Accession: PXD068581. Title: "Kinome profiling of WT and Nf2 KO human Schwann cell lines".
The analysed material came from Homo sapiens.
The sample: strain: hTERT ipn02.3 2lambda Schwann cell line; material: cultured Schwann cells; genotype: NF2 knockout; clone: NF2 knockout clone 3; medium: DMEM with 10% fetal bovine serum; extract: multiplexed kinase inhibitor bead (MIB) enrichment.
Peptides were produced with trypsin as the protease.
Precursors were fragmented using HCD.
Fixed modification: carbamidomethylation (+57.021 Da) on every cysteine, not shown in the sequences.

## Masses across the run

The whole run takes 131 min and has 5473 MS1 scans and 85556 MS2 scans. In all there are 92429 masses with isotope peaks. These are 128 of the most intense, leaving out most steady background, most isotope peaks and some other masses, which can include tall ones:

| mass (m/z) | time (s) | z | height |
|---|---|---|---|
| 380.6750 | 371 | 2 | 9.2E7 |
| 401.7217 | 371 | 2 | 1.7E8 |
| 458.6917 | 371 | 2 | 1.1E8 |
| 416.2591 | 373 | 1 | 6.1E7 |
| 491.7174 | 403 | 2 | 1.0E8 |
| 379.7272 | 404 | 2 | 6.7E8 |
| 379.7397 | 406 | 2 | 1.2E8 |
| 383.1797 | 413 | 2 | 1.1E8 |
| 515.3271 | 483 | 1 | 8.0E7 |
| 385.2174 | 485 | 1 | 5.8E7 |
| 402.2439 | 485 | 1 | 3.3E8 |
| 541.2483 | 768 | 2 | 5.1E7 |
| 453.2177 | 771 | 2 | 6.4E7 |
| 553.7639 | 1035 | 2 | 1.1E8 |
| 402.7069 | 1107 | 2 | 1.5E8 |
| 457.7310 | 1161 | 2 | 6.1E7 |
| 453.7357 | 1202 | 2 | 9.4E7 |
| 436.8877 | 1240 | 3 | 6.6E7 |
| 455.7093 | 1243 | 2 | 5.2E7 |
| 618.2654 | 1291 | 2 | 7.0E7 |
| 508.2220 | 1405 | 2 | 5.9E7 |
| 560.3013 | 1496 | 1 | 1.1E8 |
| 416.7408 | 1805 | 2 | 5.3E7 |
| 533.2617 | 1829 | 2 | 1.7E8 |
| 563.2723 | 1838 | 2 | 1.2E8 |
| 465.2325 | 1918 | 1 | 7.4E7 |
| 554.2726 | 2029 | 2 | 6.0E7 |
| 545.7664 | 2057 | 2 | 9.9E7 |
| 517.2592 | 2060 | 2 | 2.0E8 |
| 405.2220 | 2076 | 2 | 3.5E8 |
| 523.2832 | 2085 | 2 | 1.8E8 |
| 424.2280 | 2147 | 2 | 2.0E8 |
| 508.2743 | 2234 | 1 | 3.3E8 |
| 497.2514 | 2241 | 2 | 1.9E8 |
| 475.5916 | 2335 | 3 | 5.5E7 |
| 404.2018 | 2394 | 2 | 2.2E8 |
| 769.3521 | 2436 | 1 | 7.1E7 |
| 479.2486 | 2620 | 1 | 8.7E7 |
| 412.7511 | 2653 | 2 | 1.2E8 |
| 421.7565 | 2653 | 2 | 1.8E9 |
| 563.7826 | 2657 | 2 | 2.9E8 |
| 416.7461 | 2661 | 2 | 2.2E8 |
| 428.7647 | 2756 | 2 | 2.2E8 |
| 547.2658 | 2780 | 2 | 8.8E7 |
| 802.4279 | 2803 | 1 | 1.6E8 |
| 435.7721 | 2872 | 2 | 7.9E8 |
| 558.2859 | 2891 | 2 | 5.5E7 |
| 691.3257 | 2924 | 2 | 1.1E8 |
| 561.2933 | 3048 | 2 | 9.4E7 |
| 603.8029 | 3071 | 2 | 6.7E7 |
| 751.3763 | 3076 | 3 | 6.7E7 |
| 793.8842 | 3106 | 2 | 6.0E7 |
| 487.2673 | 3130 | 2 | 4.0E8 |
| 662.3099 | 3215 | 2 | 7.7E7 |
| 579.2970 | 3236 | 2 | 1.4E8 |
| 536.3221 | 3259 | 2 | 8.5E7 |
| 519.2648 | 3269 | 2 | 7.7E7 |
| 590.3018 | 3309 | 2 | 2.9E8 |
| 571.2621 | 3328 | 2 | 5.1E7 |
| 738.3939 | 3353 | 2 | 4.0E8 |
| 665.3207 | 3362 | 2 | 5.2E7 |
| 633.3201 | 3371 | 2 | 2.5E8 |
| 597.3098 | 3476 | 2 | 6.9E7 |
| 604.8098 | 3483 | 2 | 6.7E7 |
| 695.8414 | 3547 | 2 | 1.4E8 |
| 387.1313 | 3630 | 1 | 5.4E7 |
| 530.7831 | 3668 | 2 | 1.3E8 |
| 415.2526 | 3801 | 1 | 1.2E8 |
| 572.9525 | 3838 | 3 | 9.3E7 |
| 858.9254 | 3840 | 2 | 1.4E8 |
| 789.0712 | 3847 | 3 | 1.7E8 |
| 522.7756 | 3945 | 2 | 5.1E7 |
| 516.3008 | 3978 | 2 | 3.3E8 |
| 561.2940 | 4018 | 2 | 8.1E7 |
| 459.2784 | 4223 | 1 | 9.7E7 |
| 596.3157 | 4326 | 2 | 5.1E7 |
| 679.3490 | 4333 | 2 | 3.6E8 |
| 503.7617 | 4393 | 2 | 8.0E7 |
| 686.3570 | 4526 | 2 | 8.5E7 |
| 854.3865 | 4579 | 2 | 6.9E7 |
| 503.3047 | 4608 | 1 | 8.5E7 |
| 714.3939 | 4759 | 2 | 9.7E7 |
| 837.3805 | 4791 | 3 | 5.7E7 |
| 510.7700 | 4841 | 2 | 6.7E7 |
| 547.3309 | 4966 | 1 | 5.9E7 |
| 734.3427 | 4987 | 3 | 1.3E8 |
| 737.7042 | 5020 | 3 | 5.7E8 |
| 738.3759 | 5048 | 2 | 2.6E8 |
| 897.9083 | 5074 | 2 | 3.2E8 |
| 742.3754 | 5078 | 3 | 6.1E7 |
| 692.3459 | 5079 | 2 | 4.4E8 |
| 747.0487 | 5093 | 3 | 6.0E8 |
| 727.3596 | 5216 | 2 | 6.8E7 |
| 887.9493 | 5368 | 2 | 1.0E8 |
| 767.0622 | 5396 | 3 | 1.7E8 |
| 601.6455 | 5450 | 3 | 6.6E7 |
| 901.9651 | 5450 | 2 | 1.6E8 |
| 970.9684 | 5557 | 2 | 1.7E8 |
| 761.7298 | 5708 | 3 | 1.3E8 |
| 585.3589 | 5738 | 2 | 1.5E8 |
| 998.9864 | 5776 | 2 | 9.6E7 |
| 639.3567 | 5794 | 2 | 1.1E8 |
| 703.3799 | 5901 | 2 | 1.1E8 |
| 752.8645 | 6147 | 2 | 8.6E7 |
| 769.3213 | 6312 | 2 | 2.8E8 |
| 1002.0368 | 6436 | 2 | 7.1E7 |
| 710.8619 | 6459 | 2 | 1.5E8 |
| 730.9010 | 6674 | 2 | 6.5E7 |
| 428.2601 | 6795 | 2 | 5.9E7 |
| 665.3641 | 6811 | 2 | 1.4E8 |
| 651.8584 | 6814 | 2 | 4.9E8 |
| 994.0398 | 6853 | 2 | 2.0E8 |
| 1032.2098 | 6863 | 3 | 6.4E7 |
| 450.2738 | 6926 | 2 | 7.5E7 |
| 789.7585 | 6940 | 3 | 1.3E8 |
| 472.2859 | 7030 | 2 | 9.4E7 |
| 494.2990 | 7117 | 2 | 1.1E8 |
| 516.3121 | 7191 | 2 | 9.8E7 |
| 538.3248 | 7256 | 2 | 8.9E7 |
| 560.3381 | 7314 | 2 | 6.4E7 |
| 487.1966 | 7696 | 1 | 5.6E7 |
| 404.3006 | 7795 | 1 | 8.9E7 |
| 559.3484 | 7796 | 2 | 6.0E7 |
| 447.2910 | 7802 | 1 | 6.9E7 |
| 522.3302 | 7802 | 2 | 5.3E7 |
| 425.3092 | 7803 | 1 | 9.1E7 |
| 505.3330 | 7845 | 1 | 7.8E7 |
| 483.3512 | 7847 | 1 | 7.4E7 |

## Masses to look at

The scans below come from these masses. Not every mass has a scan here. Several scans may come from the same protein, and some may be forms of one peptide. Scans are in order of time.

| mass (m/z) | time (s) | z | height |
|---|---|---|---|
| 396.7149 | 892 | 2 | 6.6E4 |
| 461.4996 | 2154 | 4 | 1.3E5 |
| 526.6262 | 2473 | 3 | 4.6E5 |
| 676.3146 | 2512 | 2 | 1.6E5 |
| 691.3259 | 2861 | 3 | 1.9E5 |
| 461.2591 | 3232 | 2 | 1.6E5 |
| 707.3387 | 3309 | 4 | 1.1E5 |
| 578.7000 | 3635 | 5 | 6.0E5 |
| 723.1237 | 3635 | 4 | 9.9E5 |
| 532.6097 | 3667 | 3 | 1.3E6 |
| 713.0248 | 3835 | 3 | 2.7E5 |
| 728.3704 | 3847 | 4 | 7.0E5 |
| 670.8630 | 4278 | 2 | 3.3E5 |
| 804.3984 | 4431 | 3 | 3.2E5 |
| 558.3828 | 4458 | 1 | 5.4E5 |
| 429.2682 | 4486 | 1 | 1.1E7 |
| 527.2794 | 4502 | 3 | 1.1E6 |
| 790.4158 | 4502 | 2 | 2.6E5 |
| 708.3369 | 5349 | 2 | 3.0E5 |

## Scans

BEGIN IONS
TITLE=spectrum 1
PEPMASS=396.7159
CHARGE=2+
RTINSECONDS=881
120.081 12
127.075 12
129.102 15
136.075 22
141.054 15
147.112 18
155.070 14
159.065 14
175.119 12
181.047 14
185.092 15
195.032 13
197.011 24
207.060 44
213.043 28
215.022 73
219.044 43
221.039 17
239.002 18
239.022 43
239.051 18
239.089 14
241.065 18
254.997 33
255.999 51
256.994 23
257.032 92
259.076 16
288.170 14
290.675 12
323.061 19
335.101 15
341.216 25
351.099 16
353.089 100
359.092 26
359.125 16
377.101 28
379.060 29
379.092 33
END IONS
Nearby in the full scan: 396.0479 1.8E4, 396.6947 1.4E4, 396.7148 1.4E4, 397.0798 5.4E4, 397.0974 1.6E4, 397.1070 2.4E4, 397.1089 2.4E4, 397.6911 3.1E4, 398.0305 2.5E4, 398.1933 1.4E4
First choice: PDPAAPPK
Est. probability: 0.30
From: Focal adhesion kinase 1 (PTK2, Q05397), if the peptide is right
Fragment ions:
* 129.102 = y1-H2O
* 147.112 = y1
* 185.092 = a2
* 290.675 = y6++
* 341.216 = y3

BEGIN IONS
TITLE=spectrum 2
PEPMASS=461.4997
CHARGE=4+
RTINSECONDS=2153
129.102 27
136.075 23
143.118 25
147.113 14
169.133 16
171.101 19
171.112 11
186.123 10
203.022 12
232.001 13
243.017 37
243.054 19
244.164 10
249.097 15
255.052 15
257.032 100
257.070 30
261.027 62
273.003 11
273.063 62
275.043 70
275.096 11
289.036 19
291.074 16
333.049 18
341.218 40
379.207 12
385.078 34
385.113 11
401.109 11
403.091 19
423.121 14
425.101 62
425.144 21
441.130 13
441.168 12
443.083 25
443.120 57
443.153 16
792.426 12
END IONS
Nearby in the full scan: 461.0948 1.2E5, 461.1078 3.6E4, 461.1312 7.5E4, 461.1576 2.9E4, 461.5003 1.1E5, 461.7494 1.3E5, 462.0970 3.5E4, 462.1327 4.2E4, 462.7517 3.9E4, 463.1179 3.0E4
First choice: QHIYQPVGKPDPAAPPK
Est. probability: 0.40
From: Focal adhesion kinase 1 (PTK2, Q05397), if the peptide is right
Fragment ions:
* 129.102 = y1-H2O
* 136.075 = immonium Y
* 147.113 = y1
* 171.112 = y3++
* 244.164 = y2
* 249.097 = b2-NH3
* 341.218 = y3
* 379.207 = b3
* 792.426 = y8

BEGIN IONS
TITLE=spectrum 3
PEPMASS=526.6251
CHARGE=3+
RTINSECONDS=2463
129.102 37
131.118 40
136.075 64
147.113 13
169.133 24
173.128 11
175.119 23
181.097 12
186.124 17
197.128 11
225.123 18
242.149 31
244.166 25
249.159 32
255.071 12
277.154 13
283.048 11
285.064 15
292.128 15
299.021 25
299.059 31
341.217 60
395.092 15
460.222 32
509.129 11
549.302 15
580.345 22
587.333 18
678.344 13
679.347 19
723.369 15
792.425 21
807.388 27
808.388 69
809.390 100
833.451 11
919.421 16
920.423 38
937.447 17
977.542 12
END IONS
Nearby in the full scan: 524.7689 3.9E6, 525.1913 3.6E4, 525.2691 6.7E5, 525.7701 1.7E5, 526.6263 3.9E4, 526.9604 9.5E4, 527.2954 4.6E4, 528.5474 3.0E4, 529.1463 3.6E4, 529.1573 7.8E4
First choice: IYQPVGKPDPAAPPK
Est. probability: 0.99
From: Focal adhesion kinase 1 (PTK2, Q05397)
Fragment ions:
* 129.102 = y1-H2O
* 136.075 = immonium Y
* 147.113 = y1
* 242.149 = y5++
* 244.166 = y2
* 249.159 = a2
* 277.154 = b2
* 341.217 = y3
* 580.345 = y6
* 587.333 = y12++
* 678.344 = y7-NH3
* 792.425 = y8
* 977.542 = y10

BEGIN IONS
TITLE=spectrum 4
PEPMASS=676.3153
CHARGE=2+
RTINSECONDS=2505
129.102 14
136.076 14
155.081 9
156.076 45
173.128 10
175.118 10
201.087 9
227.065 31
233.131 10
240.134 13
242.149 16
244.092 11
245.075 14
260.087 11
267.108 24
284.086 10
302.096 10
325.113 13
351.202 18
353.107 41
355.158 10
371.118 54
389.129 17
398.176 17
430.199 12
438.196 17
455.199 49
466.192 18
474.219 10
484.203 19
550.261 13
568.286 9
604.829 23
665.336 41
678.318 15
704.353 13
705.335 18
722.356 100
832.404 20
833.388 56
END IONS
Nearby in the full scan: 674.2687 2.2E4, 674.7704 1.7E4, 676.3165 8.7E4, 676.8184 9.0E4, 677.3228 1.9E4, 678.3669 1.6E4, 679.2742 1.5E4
First choice: EDGSLQGPIGNQH
Est. probability: 0.99
From: Focal adhesion kinase 1 (PTK2, Q05397)
Fragment ions:
* 155.081 = internal-GP
* 156.076 = y1
* 227.065 = b2-H2O
* 242.149 = internal-LQ
* 245.075 = b2
* 260.087 = internal-DGS
* 267.108 = y2-NH3
* 284.086 = b3-H2O
* 302.096 = b3
* 371.118 = b4-H2O
* 389.129 = b4
* 398.176 = y3
* 455.199 = y4
* 484.203 = b5-H2O
* 568.286 = y5
* 665.336 = y6
* 705.335 = y7-NH3
* 722.356 = y7
* 833.388 = y8-NH3

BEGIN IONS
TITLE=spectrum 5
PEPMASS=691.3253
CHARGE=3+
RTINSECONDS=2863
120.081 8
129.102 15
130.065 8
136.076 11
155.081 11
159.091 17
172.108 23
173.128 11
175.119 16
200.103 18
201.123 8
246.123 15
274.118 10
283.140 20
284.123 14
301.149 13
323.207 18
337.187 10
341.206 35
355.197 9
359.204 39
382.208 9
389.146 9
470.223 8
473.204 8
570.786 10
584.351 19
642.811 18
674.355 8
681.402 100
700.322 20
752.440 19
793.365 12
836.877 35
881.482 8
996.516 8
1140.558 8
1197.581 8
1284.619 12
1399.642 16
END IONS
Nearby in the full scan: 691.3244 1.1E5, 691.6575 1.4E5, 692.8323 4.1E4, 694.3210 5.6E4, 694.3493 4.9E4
First choice: QATVSWDSGGSDEAPPKPSR
Est. probability: 0.99
From: Focal adhesion kinase 1 (PTK2, Q05397)
Fragment ions:
* 159.091 = immonium W
* 172.108 = a2
* 173.128 = internal-TV-CO
* 175.119 = y1
* 200.103 = b2
* 201.123 = internal-TV
* 246.123 = internal-SW-CO
* 274.118 = internal-SW
* 283.140 = b3-H2O
* 284.123 = b3-NH3
* 301.149 = b3
* 323.207 = internal-PPK
* 341.206 = y6++
* 359.204 = y3
* 382.208 = b4-H2O
* 389.146 = internal-SWD
* 470.223 = b5-NH3
* 570.786 = y11++
* 584.351 = y5
* 642.811 = y13++
* 681.402 = y6
* 700.322 = y14++
* 752.440 = y7
* 793.365 = y15++
* 836.877 = y16++
* 881.482 = y8
* 996.516 = y9
* 1140.558 = y11
* 1197.581 = y12
* 1284.619 = y13
* 1399.642 = y14

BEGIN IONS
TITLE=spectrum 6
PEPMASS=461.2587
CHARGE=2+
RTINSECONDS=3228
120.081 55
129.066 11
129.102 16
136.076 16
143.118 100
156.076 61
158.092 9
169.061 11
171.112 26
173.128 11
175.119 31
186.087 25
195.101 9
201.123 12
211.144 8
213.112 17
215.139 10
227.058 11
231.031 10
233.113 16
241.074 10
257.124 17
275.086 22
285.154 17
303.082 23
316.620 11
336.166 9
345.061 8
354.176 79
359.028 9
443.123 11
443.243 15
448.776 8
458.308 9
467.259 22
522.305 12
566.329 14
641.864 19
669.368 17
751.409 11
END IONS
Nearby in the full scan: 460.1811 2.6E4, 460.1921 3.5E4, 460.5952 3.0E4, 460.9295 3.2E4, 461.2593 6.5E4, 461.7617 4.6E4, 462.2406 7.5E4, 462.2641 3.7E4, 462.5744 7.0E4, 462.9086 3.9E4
First choice: GIGQVLPTH
Est. probability: 0.99
From: Focal adhesion kinase 1 (PTK2, Q05397)
Fragment ions:
* 143.118 = a2
* 156.076 = y1
* 158.092 = internal-GQ-CO
* 171.112 = b2
* 186.087 = internal-GQ
* 211.144 = internal-LP
* 257.124 = y2
* 285.154 = internal-GQV
* 336.166 = y3-H2O
* 354.176 = y3
* 467.259 = y4
* 566.329 = y5
* 751.409 = y7

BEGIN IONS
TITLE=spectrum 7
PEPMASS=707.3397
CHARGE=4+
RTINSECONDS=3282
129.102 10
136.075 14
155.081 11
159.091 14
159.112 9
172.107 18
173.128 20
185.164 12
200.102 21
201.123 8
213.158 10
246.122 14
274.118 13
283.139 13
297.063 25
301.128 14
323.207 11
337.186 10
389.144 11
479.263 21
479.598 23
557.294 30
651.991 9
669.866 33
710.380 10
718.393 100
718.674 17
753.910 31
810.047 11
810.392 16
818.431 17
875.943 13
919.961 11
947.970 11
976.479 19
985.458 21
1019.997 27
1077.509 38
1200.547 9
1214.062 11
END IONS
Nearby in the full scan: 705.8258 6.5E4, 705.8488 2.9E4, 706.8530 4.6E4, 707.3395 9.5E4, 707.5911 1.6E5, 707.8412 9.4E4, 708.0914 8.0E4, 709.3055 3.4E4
Against scan 5, the neutral mass is about 754.38 Da heavier. The peaks in common include that scan's b2. Moved by the same mass, divided by the ion's charge: scan 5's y6++ to 718.393 (y13++ here), y11++ to 947.970 (y18++ here), y13++ to 1019.997 (y20++ here), y14++ to 1077.509 (y21++ here), y16++ to 1214.062 (y23++ here).
First choice: QATVSWDSGGSDEAPPKPSRPGYPSPR
Est. probability: 0.90
From: Focal adhesion kinase 1 (PTK2, Q05397)
Fragment ions:
* 136.075 = immonium Y
* 155.081 = internal-PG
* 159.091 = immonium W
* 172.107 = a2
* 173.128 = internal-TV-CO
* 200.102 = b2
* 201.123 = internal-TV
* 246.122 = internal-SW-CO
* 274.118 = internal-SW
* 283.139 = b3-H2O
* 323.207 = internal-PPK
* 389.144 = internal-SWD
* 479.263 = y13+++
* 479.598 = y13+++ M+1
* 557.294 = y10++
* 669.866 = y12++
* 718.393 = y13++
* 718.674 = y21+++
* 753.910 = y14++
* 818.431 = y15++
* 875.943 = y16++
* 947.970 = y18++
* 976.479 = y19++
* 1019.997 = y20++
* 1077.509 = y21++
* 1214.062 = y23++

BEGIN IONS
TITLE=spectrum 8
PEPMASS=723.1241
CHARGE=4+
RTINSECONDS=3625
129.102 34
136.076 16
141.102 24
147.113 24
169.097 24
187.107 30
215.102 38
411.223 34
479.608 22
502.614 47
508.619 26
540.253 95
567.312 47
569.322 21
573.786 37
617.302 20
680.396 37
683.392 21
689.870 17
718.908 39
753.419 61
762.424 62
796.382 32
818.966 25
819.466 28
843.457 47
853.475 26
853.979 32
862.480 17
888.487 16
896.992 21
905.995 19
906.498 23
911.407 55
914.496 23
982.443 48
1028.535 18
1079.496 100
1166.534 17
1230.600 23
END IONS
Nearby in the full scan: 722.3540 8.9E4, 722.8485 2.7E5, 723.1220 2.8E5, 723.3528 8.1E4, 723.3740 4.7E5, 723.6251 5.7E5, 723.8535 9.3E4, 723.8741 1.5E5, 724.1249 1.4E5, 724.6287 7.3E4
First choice: KPPRPGAPGHLGSLASLSSPADSYNEGVK
Est. probability: 0.90
From: Focal adhesion kinase 1 (PTK2, Q05397)
Fragment ions:
* 129.102 = y1-H2O
* 136.076 = immonium Y
* 141.102 = internal-AP-CO
* 147.113 = y1
* 169.097 = internal-AP
* 479.608 = b15+++
* 508.619 = b16+++
* 540.253 = y10++
* 683.392 = b14++
* 718.908 = b15++
* 753.419 = b16-H2O++
* 762.424 = b16++
* 796.382 = y7
* 818.966 = b17++
* 819.466 = b17++ M+1
* 853.475 = b18-H2O++
* 853.979 = b18-H2O++ M+1
* 862.480 = b18++
* 896.992 = b19-H2O++
* 905.995 = b19++
* 906.498 = b19++ M+1
* 911.407 = y8
* 982.443 = y9
* 1079.496 = y10
* 1166.534 = y11

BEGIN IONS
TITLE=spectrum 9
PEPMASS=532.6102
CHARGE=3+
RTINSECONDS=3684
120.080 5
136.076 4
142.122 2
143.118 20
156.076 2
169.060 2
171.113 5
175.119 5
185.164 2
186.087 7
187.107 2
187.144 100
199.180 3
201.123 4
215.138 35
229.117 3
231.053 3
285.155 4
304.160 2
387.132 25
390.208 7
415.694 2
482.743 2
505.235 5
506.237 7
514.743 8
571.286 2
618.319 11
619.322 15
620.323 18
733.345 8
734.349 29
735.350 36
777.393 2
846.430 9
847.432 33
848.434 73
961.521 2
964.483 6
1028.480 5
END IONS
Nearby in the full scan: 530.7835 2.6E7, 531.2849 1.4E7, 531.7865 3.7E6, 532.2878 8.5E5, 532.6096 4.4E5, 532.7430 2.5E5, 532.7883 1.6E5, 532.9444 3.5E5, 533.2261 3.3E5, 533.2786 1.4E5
First choice: GIGQVLPTHLM[Oxidation]EER
Est. probability: 0.90
From: Focal adhesion kinase 1 (PTK2, Q05397)
Fragment ions:
* 143.118 = a2
* 171.113 = b2
* 175.119 = y1
* 304.160 = y2
* 415.694 = y6++
* 482.743 = y8-CH4SO++
* 514.743 = y8++
* 571.286 = y9++
* 964.483 = y8-CH4SO
* 1028.480 = y8

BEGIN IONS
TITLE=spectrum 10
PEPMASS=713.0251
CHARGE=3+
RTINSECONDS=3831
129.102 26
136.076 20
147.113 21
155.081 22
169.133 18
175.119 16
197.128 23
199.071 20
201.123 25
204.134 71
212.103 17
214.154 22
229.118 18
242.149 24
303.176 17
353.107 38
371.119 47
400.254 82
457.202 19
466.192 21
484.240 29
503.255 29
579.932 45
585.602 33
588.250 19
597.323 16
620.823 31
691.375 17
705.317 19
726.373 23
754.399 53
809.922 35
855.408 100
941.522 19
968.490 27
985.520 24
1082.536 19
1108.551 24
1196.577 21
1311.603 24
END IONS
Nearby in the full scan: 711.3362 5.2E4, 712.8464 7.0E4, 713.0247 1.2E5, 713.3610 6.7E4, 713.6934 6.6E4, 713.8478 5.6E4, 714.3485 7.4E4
First choice: EDGSLQGPIGNQHIYQPVGK
Est. probability: 0.90
From: Focal adhesion kinase 1 (PTK2, Q05397)
Fragment ions:
* 129.102 = y1-H2O
* 136.076 = immonium Y
* 147.113 = y1
* 204.134 = y2
* 371.119 = b4-H2O
* 400.254 = y4
* 620.823 = y11++
* 691.375 = y6
* 754.399 = y14++
* 809.922 = y15-NH3++
* 941.522 = y8

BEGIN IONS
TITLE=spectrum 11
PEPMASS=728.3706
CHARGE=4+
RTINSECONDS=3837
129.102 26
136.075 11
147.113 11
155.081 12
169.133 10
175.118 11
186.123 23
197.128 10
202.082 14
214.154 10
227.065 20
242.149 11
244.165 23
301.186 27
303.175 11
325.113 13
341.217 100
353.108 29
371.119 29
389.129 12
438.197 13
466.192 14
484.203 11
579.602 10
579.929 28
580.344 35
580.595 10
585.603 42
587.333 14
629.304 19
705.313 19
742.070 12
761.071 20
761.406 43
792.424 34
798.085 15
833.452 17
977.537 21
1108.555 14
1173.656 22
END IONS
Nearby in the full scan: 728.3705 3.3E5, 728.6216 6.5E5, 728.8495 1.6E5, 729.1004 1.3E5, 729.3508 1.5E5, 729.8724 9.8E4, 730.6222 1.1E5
Against scan 10, the neutral mass is about 773.40 Da heavier. Shared peaks include that scan's y1. Moved by the same mass: scan 10's y2 to 977.537 (y10 here), y4 to 1173.656 (y12 here).
First choice: EDGSLQGPIGNQHIYQPVGKPDPAAPPK
Est. probability: 0.90
From: Focal adhesion kinase 1 (PTK2, Q05397)
Fragment ions:
* 129.102 = y1-H2O
* 136.075 = immonium Y
* 147.113 = y1
* 155.081 = internal-GP
* 169.133 = internal-PV-CO
* 186.123 = internal-GK
* 197.128 = internal-PV
* 227.065 = b2-H2O
* 242.149 = y5++
* 244.165 = y2
* 341.217 = y3
* 371.119 = b4-H2O
* 389.129 = b4
* 484.203 = b5-H2O
* 580.344 = y6
* 587.333 = y12++
* 742.070 = y21+++
* 761.071 = y22+++
* 761.406 = y22+++ M+1
* 792.424 = y8
* 977.537 = y10
* 1108.555 = b21++
* 1173.656 = y12

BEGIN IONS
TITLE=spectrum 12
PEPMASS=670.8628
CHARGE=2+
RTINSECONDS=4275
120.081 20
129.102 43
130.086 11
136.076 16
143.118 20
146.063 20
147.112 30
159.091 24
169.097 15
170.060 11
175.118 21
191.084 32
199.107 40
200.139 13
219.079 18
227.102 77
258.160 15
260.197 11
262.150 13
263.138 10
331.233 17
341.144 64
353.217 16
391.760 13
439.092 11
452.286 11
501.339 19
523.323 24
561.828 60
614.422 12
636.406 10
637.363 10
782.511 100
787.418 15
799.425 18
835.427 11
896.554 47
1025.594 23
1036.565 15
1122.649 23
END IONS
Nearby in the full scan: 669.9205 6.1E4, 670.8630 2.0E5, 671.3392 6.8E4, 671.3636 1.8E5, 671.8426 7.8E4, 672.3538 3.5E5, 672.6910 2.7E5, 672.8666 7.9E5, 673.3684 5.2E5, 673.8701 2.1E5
First choice: MSPENPALAVAIK
Est. probability: 0.99
From: Focal adhesion kinase 1 (PTK2, Q05397)
Fragment ions:
* 129.102 = y1-H2O
* 130.086 = y1-NH3
* 147.112 = y1
* 169.097 = internal-PA
* 191.084 = a2
* 199.107 = internal-PE-CO
* 219.079 = b2
* 227.102 = internal-PE
* 260.197 = y2
* 331.233 = y3
* 341.144 = internal-PEN
* 353.217 = internal-PALA
* 391.760 = y8++
* 452.286 = internal-PALAV
* 501.339 = y5
* 523.323 = internal-PALAVA
* 561.828 = y11++
* 614.422 = y6
* 782.511 = y8
* 896.554 = y9
* 1025.594 = y10
* 1122.649 = y11

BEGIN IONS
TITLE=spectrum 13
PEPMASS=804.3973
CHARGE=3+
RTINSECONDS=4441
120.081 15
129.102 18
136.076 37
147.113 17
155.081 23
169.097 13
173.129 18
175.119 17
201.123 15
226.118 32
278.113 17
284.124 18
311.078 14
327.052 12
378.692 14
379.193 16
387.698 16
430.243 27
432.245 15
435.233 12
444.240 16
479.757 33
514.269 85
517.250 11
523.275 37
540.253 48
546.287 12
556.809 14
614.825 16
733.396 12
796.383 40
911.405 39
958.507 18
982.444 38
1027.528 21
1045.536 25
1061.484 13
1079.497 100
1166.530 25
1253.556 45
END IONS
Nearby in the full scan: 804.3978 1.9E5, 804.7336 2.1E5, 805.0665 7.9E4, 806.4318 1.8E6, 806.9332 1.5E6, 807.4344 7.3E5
Relative to scan 8, the neutral mass is about 478.30 Da lighter. The peaks in common include that scan's y1, y7, y8, y9, y10, y10++ and y11. Shifted by that mass, divided by the ion's charge: scan 8's b14++ to 444.240 (b10++ here), b15++ to 479.757 (b11++ here), b16++ to 523.275 (b12++ here).
First choice: PGAPGHLGSLASLSSPADSYNEGVK
Est. probability: 0.99
From: Focal adhesion kinase 1 (PTK2, Q05397)
Fragment ions:
* 129.102 = y1-H2O
* 136.076 = immonium Y
* 147.113 = y1
* 155.081 = b2
* 169.097 = internal-AP
* 173.129 = internal-SL-CO
* 201.123 = internal-SL
* 226.118 = b3
* 278.113 = internal-YN
* 284.124 = internal-PAD
* 378.692 = b9-H2O++
* 387.698 = b9++
* 432.245 = y4
* 435.233 = b10-H2O++
* 444.240 = b10++
* 479.757 = b11++
* 514.269 = b12-H2O++
* 517.250 = b6
* 523.275 = b12++
* 540.253 = y10++
* 546.287 = y5
* 796.383 = y7
* 911.405 = y8
* 958.507 = b11
* 982.444 = y9
* 1027.528 = b12-H2O
* 1045.536 = b12
* 1061.484 = y10-H2O
* 1079.497 = y10
* 1166.530 = y11
* 1253.556 = y12

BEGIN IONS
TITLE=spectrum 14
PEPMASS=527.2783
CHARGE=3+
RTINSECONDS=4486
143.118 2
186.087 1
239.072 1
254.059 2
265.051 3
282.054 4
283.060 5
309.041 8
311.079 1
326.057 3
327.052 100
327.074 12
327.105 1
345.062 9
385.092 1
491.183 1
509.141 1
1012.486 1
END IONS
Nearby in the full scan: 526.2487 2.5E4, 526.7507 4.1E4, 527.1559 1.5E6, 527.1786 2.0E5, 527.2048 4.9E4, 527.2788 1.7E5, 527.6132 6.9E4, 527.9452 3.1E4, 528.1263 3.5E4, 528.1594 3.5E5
First choice: GIGQVLPTHLMEER
Est. probability: 0.60
From: Focal adhesion kinase 1 (PTK2, Q05397), if the peptide is right
Fragment ions:
* 143.118 = a2
* 1012.486 = y8

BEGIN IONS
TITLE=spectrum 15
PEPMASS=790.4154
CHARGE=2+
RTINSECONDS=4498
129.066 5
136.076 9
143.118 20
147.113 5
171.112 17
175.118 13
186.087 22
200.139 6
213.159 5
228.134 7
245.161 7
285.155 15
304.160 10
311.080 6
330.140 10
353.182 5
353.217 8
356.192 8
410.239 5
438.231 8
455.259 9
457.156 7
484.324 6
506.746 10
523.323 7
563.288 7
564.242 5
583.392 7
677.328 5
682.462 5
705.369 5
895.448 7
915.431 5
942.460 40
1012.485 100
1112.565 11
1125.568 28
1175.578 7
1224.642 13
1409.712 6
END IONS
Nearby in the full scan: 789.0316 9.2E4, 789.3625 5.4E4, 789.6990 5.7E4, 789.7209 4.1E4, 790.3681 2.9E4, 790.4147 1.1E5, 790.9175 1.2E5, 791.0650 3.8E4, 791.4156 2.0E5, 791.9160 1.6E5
Relative to scan 9, the neutral mass is about 15.99 Da lighter. The peaks in common include that scan's b2, y1 and y2. Moved by the same mass, divided by the ion's charge: that scan's y8 to 1012.485, y8++ to 506.746, y9++ to 563.288.
First choice: GIGQVLPTHLMEER
Est. probability: 0.99
From: Focal adhesion kinase 1 (PTK2, Q05397)
Fragment ions:
* 143.118 = a2
* 171.112 = b2
* 175.118 = y1
* 186.087 = internal-GQ
* 200.139 = a3
* 213.159 = internal-VL
* 228.134 = b3
* 285.155 = internal-GQV
* 304.160 = y2
* 356.192 = b4
* 438.231 = b5-NH3
* 455.259 = b5
* 506.746 = y8++
* 563.288 = y9++
* 564.242 = y4
* 677.328 = y5
* 705.369 = y12++
* 915.431 = y7
* 1012.485 = y8
* 1125.568 = y9
* 1224.642 = y10
* 1409.712 = y12

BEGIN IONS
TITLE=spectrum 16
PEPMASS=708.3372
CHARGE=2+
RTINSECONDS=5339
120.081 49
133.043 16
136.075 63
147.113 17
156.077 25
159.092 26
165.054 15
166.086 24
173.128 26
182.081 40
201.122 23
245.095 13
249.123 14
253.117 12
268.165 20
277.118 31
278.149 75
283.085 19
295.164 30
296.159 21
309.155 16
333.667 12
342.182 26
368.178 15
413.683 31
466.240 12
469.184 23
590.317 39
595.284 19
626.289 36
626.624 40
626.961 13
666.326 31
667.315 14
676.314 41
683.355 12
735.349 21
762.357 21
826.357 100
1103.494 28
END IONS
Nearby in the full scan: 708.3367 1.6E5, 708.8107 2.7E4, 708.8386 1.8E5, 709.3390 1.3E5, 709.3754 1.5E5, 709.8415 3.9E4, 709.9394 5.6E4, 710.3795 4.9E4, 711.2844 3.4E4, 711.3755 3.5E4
First choice: LPM[Oxidation]PPNCPPTLY
Est. probability: 0.65
Also possible: LPMPP[Oxidation]NCPPTLY [0.10]; LPMP[Oxidation]PNCPPTLY [0.10]
These differ only in where the modification sits.
From: Focal adhesion kinase 1 (PTK2, Q05397)
Fragment ions for the first candidate:
* 133.043 = immonium C(cam)
* 136.075 = immonium Y
* 182.081 = y1
* 278.149 = internal-PPT-H2O
* 295.164 = y2
* 296.159 = internal-PPT
* 309.155 = internal-PPN
* 469.184 = internal-PPNC
* 590.317 = y5
* 666.326 = b6
* 762.357 = b7-CH4SO
* 826.357 = b7
* 1103.494 = b10-H2O

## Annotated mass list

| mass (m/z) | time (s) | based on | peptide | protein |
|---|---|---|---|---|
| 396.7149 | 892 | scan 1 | PDPAAPPK (only a guess) | PTK2, if the peptide is right |
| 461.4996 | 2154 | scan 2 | QHIYQPVGKPDPAAPPK (only a guess) | PTK2, if the peptide is right |
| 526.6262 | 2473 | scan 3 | IYQPVGKPDPAAPPK | PTK2 |
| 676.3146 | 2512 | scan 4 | EDGSLQGPIGNQH | PTK2 |
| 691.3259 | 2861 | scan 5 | QATVSWDSGGSDEAPPKPSR | PTK2 |
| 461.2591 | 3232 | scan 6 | GIGQVLPTH | PTK2 |
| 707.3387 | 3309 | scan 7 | QATVSWDSGGSDEAPPKPSRPGYPSPR | PTK2 |
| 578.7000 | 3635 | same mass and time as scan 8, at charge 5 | KPPRPGAPGHLGSLASLSSPADSYNEGVK | PTK2 |
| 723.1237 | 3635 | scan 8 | KPPRPGAPGHLGSLASLSSPADSYNEGVK | PTK2 |
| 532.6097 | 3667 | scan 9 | GIGQVLPTHLM[Oxidation]EER | PTK2 |
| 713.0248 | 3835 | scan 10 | EDGSLQGPIGNQHIYQPVGK | PTK2 |
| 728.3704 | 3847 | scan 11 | EDGSLQGPIGNQHIYQPVGKPDPAAPPK | PTK2 |
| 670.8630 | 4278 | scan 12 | MSPENPALAVAIK | PTK2 |
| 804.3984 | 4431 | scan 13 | PGAPGHLGSLASLSSPADSYNEGVK | PTK2 |
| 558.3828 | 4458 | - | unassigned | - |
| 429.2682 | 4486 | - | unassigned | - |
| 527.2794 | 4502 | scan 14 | GIGQVLPTHLMEER (uncertain) | PTK2, if the peptide is right |
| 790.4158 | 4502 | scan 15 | GIGQVLPTHLMEER | PTK2 |
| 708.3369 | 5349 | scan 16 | LPM[Oxidation]PPNCPPTLY (site uncertain) | PTK2 |

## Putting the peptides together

- Scans 3, 4, 5, 6, 7, 8, 9, 10, 11, 12, 13, 15 and 16: 12 peptides of Focal adhesion kinase 1 (PTK2, Q05397). These scans cover residues 442-454, 641-652, 698-724, 798-811 and 847-903 of its 1052 residues. Scans 1, 2 and 14 may belong here too.